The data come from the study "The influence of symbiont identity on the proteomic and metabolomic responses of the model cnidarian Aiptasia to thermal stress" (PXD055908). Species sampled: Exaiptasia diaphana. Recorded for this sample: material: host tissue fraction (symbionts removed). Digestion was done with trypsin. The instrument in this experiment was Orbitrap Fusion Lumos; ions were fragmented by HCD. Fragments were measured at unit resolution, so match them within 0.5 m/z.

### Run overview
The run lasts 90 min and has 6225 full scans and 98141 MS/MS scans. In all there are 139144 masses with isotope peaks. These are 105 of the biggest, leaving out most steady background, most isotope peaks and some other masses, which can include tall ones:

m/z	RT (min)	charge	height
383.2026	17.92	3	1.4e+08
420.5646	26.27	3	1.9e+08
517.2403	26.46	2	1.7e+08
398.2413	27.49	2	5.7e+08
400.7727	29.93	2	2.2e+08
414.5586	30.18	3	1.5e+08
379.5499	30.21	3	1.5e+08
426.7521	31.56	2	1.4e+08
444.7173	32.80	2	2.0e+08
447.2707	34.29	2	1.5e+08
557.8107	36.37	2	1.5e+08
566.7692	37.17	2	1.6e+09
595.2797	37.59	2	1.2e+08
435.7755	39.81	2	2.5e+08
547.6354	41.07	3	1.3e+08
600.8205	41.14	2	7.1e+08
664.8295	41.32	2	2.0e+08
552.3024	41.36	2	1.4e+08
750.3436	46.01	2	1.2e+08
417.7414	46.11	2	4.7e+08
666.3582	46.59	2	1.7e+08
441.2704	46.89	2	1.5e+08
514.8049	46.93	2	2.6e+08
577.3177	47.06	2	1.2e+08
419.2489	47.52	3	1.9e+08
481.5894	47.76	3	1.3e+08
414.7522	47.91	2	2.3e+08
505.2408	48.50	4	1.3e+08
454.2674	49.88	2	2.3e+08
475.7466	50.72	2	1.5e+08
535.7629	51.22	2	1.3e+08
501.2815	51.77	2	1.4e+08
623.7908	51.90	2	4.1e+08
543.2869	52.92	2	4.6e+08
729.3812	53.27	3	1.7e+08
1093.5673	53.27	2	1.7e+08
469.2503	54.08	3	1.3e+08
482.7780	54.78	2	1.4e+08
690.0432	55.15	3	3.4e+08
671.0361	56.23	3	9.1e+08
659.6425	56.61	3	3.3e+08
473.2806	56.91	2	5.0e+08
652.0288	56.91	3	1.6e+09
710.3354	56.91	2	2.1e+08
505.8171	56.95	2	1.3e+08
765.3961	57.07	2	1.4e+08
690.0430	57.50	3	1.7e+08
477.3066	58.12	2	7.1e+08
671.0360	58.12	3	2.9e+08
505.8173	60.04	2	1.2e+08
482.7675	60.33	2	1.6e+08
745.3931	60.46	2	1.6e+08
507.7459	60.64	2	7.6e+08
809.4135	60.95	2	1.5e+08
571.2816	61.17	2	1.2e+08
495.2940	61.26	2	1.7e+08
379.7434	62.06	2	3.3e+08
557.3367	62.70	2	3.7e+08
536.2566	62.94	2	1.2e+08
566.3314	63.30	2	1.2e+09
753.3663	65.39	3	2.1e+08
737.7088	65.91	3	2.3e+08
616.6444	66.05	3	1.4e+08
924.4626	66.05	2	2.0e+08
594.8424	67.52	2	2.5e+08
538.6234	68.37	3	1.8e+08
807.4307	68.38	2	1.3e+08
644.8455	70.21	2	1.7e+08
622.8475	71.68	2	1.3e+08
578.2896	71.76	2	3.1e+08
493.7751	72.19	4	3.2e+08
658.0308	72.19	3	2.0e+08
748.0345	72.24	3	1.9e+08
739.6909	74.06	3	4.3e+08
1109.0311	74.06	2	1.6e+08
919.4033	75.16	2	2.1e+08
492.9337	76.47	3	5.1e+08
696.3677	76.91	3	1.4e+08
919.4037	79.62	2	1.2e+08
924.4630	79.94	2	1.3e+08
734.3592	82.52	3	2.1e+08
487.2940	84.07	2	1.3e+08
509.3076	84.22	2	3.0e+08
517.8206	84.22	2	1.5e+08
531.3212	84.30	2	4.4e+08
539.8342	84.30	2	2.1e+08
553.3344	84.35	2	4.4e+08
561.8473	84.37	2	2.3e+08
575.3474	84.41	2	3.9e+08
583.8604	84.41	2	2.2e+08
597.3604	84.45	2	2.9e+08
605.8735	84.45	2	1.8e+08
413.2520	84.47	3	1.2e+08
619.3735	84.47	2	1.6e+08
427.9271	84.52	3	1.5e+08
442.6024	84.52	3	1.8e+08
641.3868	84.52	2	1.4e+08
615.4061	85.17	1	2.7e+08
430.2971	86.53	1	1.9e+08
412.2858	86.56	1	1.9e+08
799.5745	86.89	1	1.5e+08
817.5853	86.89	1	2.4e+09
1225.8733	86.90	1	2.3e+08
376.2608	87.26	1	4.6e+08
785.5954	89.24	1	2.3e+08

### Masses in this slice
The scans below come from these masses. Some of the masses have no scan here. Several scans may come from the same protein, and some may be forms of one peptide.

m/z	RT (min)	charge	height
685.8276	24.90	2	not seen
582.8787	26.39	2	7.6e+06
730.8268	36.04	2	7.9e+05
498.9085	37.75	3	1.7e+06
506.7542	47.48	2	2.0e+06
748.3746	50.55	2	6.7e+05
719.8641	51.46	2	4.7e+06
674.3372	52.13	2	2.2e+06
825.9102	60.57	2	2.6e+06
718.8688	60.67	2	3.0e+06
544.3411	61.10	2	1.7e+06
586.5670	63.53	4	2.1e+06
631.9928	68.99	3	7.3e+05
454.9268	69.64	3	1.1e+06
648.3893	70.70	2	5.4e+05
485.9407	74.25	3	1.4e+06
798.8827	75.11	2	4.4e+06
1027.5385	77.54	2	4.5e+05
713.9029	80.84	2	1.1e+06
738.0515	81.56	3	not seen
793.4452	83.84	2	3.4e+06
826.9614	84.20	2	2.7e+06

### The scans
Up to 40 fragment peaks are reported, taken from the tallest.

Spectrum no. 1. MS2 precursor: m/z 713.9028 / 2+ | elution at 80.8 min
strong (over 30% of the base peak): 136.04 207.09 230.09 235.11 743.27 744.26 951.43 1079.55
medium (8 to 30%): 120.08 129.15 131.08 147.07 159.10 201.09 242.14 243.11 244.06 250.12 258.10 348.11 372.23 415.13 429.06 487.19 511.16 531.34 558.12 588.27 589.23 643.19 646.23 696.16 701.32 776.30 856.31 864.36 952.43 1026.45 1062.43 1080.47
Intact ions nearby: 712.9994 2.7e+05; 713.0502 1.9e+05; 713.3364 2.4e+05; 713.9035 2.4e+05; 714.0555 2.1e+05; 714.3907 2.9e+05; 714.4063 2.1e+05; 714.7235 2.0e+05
Interpreted peaks:
mz,ion
147.07,y1 +K
487.19,y4 +NIL
588.27,y5 +T
701.32,y6 +I
864.36,y7 +Y
951.43,y8 +S
1079.55,y9 +Q
235.11,b2 +AY
348.11,b3 +I
242.14,y2-H2O
531.34,y9-H2O²⁺
207.09,a2
1026.45,a9
136.04,imm. Y
952.43,y8 isotope
1080.47,y9 isotope
Proposed peptide: AYIQSYITNILK (firm)

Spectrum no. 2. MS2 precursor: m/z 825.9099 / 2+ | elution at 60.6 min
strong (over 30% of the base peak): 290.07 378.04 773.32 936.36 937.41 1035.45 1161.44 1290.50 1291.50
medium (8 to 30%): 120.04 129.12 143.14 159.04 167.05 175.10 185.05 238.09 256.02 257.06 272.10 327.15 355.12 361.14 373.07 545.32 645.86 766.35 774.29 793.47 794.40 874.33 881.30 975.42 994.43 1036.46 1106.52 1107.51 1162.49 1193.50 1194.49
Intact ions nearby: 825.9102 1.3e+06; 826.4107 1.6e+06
Interpreted peaks:
mz,ion
773.32,y7
936.36,y8 +Y
1035.45,y9 +V
1106.52,y10 +A
1193.50,y11 +S
1290.50,y12 +P
645.86,y12²⁺
290.07,b3 +SSD
361.14,b4 +A
545.32,b6 +PS
272.10,b3-H2O
175.10,y1 or b2
774.29,y7 isotope
937.41,y8 isotope
1036.46,y9 isotope
1107.51,y10 isotope
1194.49,y11 isotope
1291.50,y12 isotope
Proposed peptide: SSDAPSAVYGNLSNLR (firm)

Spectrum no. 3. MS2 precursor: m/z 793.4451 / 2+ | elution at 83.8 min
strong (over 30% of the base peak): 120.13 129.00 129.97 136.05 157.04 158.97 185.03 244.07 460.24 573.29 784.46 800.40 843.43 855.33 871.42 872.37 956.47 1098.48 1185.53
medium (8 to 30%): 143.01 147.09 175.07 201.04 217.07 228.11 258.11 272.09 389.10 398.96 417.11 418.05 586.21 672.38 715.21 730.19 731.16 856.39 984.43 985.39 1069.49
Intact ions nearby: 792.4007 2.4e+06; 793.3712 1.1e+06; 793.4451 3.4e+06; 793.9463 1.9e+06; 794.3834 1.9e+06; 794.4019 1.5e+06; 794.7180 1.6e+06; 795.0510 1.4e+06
Interpreted peaks:
mz,ion
147.09,y1 +K
389.10,y3 +EL
460.24,y4 +A
573.29,y5 +L
672.38,y6 +V
800.40,y7 +Q
871.42,y8 +A
984.43,y9 +I
1098.48,y10 +N
1185.53,y11 +S
185.03,b2 +LA
272.09,b3 +S
715.21,b7
129.00,y1-H2O
157.04,a2
244.07,a3
784.46,p-H2O²⁺
872.37,y8 isotope
Proposed peptide: LASESNIAQVLAELK (firm)

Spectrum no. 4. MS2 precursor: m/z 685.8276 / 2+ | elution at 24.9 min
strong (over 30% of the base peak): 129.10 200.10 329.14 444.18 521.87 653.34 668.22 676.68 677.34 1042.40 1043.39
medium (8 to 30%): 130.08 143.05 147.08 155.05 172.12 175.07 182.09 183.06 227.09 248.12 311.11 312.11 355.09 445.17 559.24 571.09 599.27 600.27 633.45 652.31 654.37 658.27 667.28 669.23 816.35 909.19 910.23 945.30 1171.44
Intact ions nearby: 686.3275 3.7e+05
Interpreted peaks:
mz,ion
147.08,y1 +K
248.12,y2 +T
444.18,y4 +PV
559.24,y5 +D
816.35,y7 +EQ
945.30,y8 +E
1042.40,y9 +P
521.87,y9²⁺
1171.44,y10 +E
200.10,b2 +QA
329.14,b3 +E
129.10,y1-H2O
182.09,b2-H2O
183.06,b2-NH3
311.11,b3-H2O
667.28,b6-NH3
172.12,a2
676.68,p-H2O²⁺
445.17,y4 isotope
1043.39,y9 isotope
Proposed peptide: QAEPEEQDPVTK (firm)

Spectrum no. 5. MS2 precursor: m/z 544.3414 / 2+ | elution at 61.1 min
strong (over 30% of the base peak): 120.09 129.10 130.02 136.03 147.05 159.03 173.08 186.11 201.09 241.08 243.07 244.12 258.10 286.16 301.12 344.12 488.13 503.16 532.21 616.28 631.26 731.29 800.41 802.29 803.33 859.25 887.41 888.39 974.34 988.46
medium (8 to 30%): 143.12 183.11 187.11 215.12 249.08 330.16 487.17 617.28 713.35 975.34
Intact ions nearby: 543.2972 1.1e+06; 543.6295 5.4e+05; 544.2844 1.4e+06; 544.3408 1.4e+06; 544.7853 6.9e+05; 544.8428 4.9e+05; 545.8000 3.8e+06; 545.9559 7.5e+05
Interpreted peaks:
mz,ion
147.05,y1 +K
713.35,y6
800.41,y7 +S
887.41,y8 +S
988.46,y9 +T
201.09,b2 +VT
488.13,b5 +SSL
129.10,y1-H2O
183.11,b2-H2O
173.08,a2
888.39,y8 isotope
Proposed peptide: VTSSLNILLK (firm)

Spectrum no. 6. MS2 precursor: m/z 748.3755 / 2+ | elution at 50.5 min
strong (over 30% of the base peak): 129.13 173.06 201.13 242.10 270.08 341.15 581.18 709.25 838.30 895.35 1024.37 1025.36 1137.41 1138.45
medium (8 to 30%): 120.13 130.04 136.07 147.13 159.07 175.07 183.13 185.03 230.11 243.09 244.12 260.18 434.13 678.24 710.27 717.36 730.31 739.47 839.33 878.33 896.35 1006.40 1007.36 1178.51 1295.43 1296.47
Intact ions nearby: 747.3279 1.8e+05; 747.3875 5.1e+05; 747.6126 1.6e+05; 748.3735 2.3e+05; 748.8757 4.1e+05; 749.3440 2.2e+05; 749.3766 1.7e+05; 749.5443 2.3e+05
Interpreted peaks:
mz,ion
175.07,y1 +R
434.13,y4 +TTG
581.18,y5 +F
709.25,y6 +Q
895.35,y7 +E(cam)
1024.37,y8 +E
1137.41,y9 +L
1295.43,y11 +SA
201.13,b2 +VT
878.33,y7-NH3
1006.40,y8-H2O
1007.36,y8-NH3
183.13,b2-H2O
270.08,b3-H2O
341.15,b4-H2O
173.06,a2
260.18,a3
739.47,p-H2O²⁺
120.13,imm. F
710.27,y6 isotope
896.35,y7 isotope
1025.36,y8 isotope
1138.45,y9 isotope
1296.47,y11 isotope
Proposed peptide: VTSALEE(cam)QFTTGR (tentative); else VTSALE(cam)EQFTTGR (speculative)

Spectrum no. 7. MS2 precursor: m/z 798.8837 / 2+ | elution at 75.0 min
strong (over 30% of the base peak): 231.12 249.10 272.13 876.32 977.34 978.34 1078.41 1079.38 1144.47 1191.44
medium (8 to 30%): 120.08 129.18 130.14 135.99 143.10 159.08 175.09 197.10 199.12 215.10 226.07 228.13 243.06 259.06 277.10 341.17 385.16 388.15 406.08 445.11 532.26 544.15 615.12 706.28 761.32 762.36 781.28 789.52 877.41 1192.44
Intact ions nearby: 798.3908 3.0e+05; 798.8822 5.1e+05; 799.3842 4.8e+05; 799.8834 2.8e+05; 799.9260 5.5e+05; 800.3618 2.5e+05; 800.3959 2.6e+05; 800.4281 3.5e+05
Interpreted peaks:
mz,ion
175.09,y1 +R
272.13,y2 +P
385.16,y3 +I
532.26,y4 +F
761.32,y6 +ND
876.32,y7 +D
977.34,y8 +T
1078.41,y9 +T
1191.44,y10 +L
277.10,b2 +EF
406.08,b3 +E
259.06,b2-H2O
388.15,b3-H2O
249.10,a2
120.08,imm. F
877.41,y7 isotope
978.34,y8 isotope
1079.38,y9 isotope
1192.44,y10 isotope
Proposed peptide: EFELTTDNDFIPR (firm)

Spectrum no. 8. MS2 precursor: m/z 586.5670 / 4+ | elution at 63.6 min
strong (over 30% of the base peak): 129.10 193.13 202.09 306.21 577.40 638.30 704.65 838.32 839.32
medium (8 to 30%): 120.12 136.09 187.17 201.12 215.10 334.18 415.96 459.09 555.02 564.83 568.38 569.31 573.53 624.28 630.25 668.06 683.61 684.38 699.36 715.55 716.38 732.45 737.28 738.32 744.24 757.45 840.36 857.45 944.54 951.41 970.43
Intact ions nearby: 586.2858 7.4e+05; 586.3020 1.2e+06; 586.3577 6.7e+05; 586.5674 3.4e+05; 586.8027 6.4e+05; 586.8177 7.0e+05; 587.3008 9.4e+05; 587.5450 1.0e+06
Interpreted peaks:
mz,ion
415.96,y7²⁺
715.55,y12²⁺
944.54,y16²⁺
630.25,y16³⁺
744.24,y19³⁺ +TQL
215.10,b2 +LT
757.45,b13²⁺
129.10,y1-H2O
699.36,y6-H2O
187.17,a2
Proposed peptide: LTQLTEDLKQLDDLKAENQK (tentative)

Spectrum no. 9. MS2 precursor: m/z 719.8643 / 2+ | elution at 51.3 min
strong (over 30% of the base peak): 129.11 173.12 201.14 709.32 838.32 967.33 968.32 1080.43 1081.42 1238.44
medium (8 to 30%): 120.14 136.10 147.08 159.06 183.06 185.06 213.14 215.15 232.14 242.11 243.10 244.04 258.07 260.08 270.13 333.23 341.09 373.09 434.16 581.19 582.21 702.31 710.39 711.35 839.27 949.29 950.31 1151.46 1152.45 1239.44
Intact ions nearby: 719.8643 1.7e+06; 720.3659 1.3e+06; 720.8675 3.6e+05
Interpreted peaks:
mz,ion
232.14,y2 +GR
333.23,y3 +T
434.16,y4 +T
581.19,y5 +F
709.32,y6 +Q
838.32,y7 +E
967.33,y8 +E
1080.43,y9 +L
1151.46,y10 +A
1238.44,y11 +S
201.14,b2 +VT
949.29,y8-H2O
183.06,b2-H2O
270.13,b3-H2O
341.09,b4-H2O
173.12,a2
260.08,a3
702.31,a7
120.14,imm. F
582.21,y5 isotope
710.39,y6 isotope
839.27,y7 isotope
968.32,y8 isotope
1081.42,y9 isotope
1152.45,y10 isotope
1239.44,y11 isotope
Proposed peptide: VTSALEEQFTTGR (firm)

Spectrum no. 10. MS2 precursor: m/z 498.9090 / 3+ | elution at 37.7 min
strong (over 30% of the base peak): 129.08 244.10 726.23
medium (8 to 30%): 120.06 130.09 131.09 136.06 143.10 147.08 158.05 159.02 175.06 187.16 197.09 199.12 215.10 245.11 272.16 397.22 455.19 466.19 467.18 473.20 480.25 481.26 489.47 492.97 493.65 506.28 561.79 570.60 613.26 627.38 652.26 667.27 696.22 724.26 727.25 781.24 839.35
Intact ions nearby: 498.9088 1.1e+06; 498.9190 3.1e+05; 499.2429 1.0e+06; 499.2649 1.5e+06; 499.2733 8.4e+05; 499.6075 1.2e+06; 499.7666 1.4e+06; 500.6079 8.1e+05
Interpreted peaks:
mz,ion
175.06,y1 +R
466.19,y3 +YK
652.26,y5 +DA
781.24,y6 +E
570.60,y9²⁺ +EDD
627.38,y10²⁺ +L
158.05,y1-NH3
506.28,y8²⁺ or b9-H2O²⁺
492.97,p-H2O³⁺
136.06,imm. Y
Proposed peptide: QLLEDDEDAYKR (firm)

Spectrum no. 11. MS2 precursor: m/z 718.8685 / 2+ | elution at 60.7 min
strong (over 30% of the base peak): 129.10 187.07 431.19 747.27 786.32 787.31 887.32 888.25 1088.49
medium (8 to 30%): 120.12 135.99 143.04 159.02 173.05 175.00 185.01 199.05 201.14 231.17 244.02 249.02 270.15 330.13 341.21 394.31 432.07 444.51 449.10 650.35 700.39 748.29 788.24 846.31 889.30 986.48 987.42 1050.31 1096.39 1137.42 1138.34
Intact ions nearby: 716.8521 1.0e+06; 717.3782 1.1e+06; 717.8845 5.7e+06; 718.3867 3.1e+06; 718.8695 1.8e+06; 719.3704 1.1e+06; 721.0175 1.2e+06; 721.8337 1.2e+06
Interpreted peaks:
mz,ion
650.35,y6
747.27,y7 +P
846.31,y8 +V
1050.31,y10 +GF
1137.42,y11 +S
187.07,b2 +SV
787.31,b8
129.10,y1-H2O
159.02,a2
120.12,imm. F
748.29,y7 isotope
788.24,b8 isotope
1138.34,y11 isotope
Proposed peptide: SVLSGFVPEGESTK (firm)

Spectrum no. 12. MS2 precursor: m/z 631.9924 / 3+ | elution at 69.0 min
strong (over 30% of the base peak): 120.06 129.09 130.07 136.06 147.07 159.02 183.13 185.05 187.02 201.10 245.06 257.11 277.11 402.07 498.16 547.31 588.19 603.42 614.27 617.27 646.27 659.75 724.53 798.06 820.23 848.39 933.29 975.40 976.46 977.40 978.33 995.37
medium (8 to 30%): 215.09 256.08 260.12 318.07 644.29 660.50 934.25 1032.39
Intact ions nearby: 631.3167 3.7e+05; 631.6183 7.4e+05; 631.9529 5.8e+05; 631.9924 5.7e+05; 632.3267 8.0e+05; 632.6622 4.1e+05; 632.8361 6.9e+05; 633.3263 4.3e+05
Interpreted peaks:
mz,ion
147.07,y1 +K
820.23,y7
978.33,y9 +GT
603.42,y11²⁺ +LN
659.75,y12²⁺ +I
724.53,y13²⁺ +E
798.06,y14²⁺ +F
201.10,b2 +EA
129.09,y1-H2O
120.06,imm. F
Proposed peptide: EAVFEILNGTGPDKEFK (firm)

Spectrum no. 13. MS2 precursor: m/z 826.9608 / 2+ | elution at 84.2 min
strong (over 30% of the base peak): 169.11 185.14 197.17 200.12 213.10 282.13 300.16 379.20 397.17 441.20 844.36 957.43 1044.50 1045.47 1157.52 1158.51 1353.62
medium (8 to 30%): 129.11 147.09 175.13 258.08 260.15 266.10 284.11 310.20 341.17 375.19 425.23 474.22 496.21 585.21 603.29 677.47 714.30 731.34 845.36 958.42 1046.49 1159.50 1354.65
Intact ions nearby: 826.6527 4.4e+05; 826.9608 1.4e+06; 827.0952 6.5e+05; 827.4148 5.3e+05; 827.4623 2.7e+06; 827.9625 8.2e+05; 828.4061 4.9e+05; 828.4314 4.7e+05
Interpreted peaks:
mz,ion
147.09,y1 +K
260.15,y2 +L
375.19,y3 +D
474.22,y4 +V
603.29,y5 +E
731.34,y6 +Q
844.36,y7 +L
957.43,y8 +I
1044.50,y9 +S
1157.52,y10 +L
1353.62,y12 +PV
677.47,y12²⁺
213.10,b2 +DP
300.16,b3 +S
397.17,b4 +P
496.21,b5 +V
129.11,y1-H2O
585.21,y5-H2O
714.30,y6-NH3
282.13,b3-H2O
379.20,b4-H2O
185.14,a2
845.36,y7 isotope
958.42,y8 isotope
1045.47,y9 isotope
1158.51,y10 isotope
1354.65,y12 isotope
Proposed peptide: DPSPVLSILQEVDLK (firm)

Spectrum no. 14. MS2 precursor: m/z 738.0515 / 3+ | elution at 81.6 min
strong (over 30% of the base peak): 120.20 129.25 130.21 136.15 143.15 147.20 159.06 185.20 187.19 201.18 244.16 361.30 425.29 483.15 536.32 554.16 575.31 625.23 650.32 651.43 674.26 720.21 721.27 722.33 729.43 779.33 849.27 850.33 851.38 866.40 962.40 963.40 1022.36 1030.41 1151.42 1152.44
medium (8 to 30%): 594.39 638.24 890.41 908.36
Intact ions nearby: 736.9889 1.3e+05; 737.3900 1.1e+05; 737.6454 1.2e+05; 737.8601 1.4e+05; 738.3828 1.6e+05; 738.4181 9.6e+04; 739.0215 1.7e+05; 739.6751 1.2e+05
Interpreted peaks:
mz,ion
147.20,y1 +K
575.31,y5
722.33,y6 +F
779.33,y7 +G
1022.36,y9 +DQ
1151.42,y10 +E
536.32,b4
650.32,b5 +N
721.27,b6 +A
361.30,b6²⁺
849.27,b7 +Q
425.29,b7²⁺
962.40,b8 +L
890.41,y8-NH3
850.33,b7 isotope
963.40,b8 isotope
1152.44,y10 isotope
Proposed peptide: LH(cam)DINAQLVEDQGFLDSLK (speculative); else (cam)-LHDINAQLVEDQGFLDSLK (speculative); else LHD(cam)INAQLVEDQGFLDSLK (speculative)

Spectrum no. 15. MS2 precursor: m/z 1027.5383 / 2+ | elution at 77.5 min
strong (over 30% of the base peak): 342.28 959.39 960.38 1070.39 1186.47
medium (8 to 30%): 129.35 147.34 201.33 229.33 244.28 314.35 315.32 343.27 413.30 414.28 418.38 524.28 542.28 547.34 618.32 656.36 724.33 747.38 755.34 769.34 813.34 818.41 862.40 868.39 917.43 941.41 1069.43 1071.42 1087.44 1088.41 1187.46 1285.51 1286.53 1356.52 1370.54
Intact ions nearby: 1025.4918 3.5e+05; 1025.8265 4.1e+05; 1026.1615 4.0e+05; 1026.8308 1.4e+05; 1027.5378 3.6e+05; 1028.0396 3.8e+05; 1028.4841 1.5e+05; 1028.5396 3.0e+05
Interpreted peaks:
mz,ion
418.38,y4
547.34,y5 +E
618.32,y6 +A
747.38,y7 +E
862.40,y8 +D
959.39,y9 +P
1087.44,y10 +Q
1186.47,y11 +V
1285.51,y12 +V
1356.52,y13 +A
342.28,b3 +IDL
769.34,b7
868.39,b8 +V
941.41,y9-H2O
1069.43,y10-H2O
1070.39,y10-NH3
542.28,a5
960.38,y9 isotope
1071.42,y10-NH3 isotope
1088.41,y10 isotope
1187.46,y11 isotope
1286.53,y12 isotope
Proposed peptide: IDLIDQAVVQPDEAESLAK (firm)

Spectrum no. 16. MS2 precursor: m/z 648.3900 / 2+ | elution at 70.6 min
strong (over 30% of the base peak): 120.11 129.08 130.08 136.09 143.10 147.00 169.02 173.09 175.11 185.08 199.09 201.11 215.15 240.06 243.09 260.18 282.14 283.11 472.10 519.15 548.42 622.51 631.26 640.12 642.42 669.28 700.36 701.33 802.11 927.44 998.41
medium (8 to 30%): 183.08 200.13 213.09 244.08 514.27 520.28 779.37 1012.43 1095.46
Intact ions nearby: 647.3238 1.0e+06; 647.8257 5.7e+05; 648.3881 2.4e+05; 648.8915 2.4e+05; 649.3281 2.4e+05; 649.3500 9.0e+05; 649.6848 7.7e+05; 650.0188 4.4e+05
Interpreted peaks:
mz,ion
147.00,y1 +K
260.18,y2 +L
700.36,y7
927.44,y9 +NI
998.41,y10 +A
1095.46,y11 +P
548.42,y11²⁺
201.11,b2 +SL
129.08,y1-H2O
183.08,b2-H2O
173.09,a2
640.12,p-NH3²⁺
701.33,y7 isotope
Proposed peptide: SLPANIGGLVNLK (firm)

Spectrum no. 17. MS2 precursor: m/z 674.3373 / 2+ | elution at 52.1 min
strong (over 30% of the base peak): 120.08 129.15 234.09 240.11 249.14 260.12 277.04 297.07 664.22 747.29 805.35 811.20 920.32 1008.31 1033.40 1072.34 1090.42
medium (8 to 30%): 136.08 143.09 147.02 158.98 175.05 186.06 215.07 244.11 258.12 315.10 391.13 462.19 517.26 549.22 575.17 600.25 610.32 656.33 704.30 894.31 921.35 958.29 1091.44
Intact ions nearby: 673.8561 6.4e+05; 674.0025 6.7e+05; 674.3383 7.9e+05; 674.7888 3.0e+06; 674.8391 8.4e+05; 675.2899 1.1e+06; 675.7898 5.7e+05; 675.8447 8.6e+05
Interpreted peaks:
mz,ion
147.02,y1 +K
234.09,y2 +S
462.19,y4 +DI
575.17,y5 +I
704.30,y6 +E
805.35,y7 +T
920.32,y8 +D
1033.40,y9 +L
517.26,y9²⁺
1090.42,y10 +G
258.12,b2 +EQ
315.10,b3 +G
240.11,b2-H2O
297.07,b3-H2O
921.35,y8 isotope
1091.44,y10 isotope
Proposed peptide: EQGLDTEIDISK (firm)

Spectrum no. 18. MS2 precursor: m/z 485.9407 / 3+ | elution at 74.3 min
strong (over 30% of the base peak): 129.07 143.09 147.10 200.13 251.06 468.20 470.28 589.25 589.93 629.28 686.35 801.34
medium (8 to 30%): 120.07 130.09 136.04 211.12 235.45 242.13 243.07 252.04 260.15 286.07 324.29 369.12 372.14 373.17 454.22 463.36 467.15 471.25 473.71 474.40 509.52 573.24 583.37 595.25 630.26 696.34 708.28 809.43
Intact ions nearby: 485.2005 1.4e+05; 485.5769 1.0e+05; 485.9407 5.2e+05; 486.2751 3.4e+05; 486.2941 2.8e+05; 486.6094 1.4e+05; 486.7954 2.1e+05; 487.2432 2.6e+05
Interpreted peaks:
mz,ion
147.10,y1 +K
260.15,y2 +I
373.17,y3 +L
470.28,y4 +P
583.37,y5 +I
696.34,y6 +L
809.43,y7 +L
473.71,y8²⁺ +H
509.52,y9²⁺ +A
589.25,y10²⁺ +C(cam)
324.29,b5²⁺
129.07,y1-H2O
242.13,y2-H2O
243.07,y2-NH3
251.06,a2
136.04,imm. Y
471.25,y4 isotope
Proposed peptide: DYC(cam)AHLLIPLIK (firm)

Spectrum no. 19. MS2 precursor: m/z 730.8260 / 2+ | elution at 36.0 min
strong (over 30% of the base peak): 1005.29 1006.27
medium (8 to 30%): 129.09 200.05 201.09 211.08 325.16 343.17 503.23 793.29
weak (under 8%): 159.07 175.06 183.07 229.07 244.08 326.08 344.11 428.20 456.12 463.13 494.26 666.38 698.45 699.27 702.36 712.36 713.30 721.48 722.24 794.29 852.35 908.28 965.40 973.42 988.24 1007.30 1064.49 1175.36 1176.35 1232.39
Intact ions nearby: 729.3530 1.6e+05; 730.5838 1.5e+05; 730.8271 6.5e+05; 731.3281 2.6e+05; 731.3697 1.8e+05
Interpreted peaks:
mz,ion
175.06,y1 +R
463.13,y3 +C(cam)Q
793.29,y6 +TND
908.28,y7 +D
1005.29,y8 +P
503.23,y8²⁺
1232.39,y10 +NI
666.38,y11²⁺ +V
229.07,b2 +EV
343.17,b3 +N
456.12,b4 +I
988.24,y8-NH3
494.26,y8-H2O²⁺
211.08,b2-H2O
325.16,b3-H2O
428.20,a4
794.29,y6 isotope
1006.27,y8 isotope
Proposed peptide: EVNIPDTNDC(cam)QR (firm)

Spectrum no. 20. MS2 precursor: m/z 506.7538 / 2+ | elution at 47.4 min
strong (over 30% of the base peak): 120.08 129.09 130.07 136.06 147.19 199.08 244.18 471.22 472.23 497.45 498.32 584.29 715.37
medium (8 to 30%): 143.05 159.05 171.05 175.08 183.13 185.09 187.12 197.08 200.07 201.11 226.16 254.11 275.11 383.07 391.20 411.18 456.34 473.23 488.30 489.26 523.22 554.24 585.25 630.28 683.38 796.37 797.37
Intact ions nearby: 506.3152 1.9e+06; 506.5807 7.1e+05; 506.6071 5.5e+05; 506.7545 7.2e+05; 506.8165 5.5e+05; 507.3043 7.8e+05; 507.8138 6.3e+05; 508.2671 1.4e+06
Interpreted peaks:
mz,ion
147.19,y1 +K
244.18,y2 +P
391.20,y3 +F
554.24,y4 +Y
796.37,y6 +EI
129.09,y1-H2O
226.16,y2-H2O
199.08,b2-H2O
497.45,p-H2O²⁺
120.08,imm. F
136.06,imm. Y
Proposed peptide: ESEIYFPK (good)

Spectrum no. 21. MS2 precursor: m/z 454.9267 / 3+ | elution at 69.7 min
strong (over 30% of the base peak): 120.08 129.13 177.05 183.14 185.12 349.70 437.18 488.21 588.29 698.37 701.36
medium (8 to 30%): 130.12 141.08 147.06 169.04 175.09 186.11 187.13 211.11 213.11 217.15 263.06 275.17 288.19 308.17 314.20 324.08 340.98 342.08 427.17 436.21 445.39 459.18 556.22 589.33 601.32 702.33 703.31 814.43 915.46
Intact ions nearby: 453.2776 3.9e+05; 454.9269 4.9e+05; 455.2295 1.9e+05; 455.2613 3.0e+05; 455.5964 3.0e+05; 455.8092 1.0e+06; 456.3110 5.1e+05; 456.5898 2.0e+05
Interpreted peaks:
mz,ion
147.06,y1 +K
275.17,y2 +K
459.18,y4 +AI
588.29,y5 +E
701.36,y6 +L
814.43,y7 +L
915.46,y8 +T
488.21,b9²⁺
129.13,y1-H2O
169.04,b2-NH3
120.08,imm. F
702.33,y6 isotope
Proposed peptide: ANFDTLLEAIKK (firm)

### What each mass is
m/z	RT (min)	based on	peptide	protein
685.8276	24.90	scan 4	QAEPEEQDPVTK	40S ribosomal protein S8 (A0A913YF48)
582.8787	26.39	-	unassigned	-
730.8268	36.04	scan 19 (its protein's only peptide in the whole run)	EVNIPDTNDC(cam)QR	Uncharacterized protein (A0A913Y8Z2) (rests on one peptide)
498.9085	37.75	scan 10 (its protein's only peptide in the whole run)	QLLEDDEDAYKR	Large ribosomal subunit protein uL18 (A0A913YC30) (rests on one peptide)
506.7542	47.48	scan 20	ESEIYFPK	Hemicentin-1-like von Willebrand factor A domain-containing protein (A0A913XGQ2)
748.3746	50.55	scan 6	VTSALEE(cam)QFTTGR (uncertain)	40S ribosomal protein S8 (A0A913YF48), if the peptide is right
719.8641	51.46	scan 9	VTSALEEQFTTGR	40S ribosomal protein S8 (A0A913YF48)
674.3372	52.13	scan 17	EQGLDTEIDISK	protein-tyrosine-phosphatase (A0A913X3Y5)
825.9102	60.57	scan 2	SSDAPSAVYGNLSNLR	protein-tyrosine-phosphatase (A0A913X3Y5)
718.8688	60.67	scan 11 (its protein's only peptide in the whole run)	SVLSGFVPEGESTK	Uncharacterized protein (A0A913YGB0) (rests on one peptide)
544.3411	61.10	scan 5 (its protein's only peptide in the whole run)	VTSSLNILLK	Calponin-homology (CH) domain-containing protein (A0A913YNW9) (rests on one peptide)
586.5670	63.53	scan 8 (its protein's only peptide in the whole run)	LTQLTEDLKQLDDLKAENQK (uncertain)	Protein phosphatase 1 regulatory subunit 12B (A0A913Y3Q6), if the peptide is right (rests on one peptide)
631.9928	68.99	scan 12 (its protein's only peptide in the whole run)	EAVFEILNGTGPDKEFK	Sulfide:quinone oxidoreductase, mitochondrial (A0A913XAE6) (rests on one peptide)
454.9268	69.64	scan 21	ANFDTLLEAIKK	FACT complex subunit (A0A913XVN0)
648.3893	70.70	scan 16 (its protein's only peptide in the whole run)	SLPANIGGLVNLK	Leucine-rich repeat-containing protein 57 (A0A913XCF7) (rests on one peptide)
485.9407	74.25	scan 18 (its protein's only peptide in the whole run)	DYC(cam)AHLLIPLIK	NADH dehydrogenase [ubiquinone] 1 beta subcomplex subunit 7 (A0A913X1N0) (rests on one peptide)
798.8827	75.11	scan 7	EFELTTDNDFIPR	protein-tyrosine-phosphatase (A0A913X3Y5)
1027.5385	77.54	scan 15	IDLIDQAVVQPDEAESLAK	Ras-related protein Rab-23 (A0A913X2M4)
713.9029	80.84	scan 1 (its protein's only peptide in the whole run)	AYIQSYITNILK	Exportin-1 (A0A913WVU2) (rests on one peptide)
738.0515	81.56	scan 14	LH(cam)DINAQLVEDQGFLDSLK (only a guess)	AP complex subunit beta (A0A913XV46), if the peptide is right
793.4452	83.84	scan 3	LASESNIAQVLAELK	AP complex subunit beta (A0A913XV46)
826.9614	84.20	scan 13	DPSPVLSILQEVDLK	protein-tyrosine-phosphatase (A0A913X3Y5)

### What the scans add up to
- Scans 2, 7, 13 and 17: 4 peptides of protein-tyrosine-phosphatase (A0A913X3Y5). These scans cover residues 383-395, 413-427, 463-474 and 513-528 of its 557 residues.
- Scans 4 and 9: 2 peptides of 40S ribosomal protein S8 (A0A913YF48). These scans cover residues 177-188 and 207-219 of its 257 residues. Scan 6 may belong here too.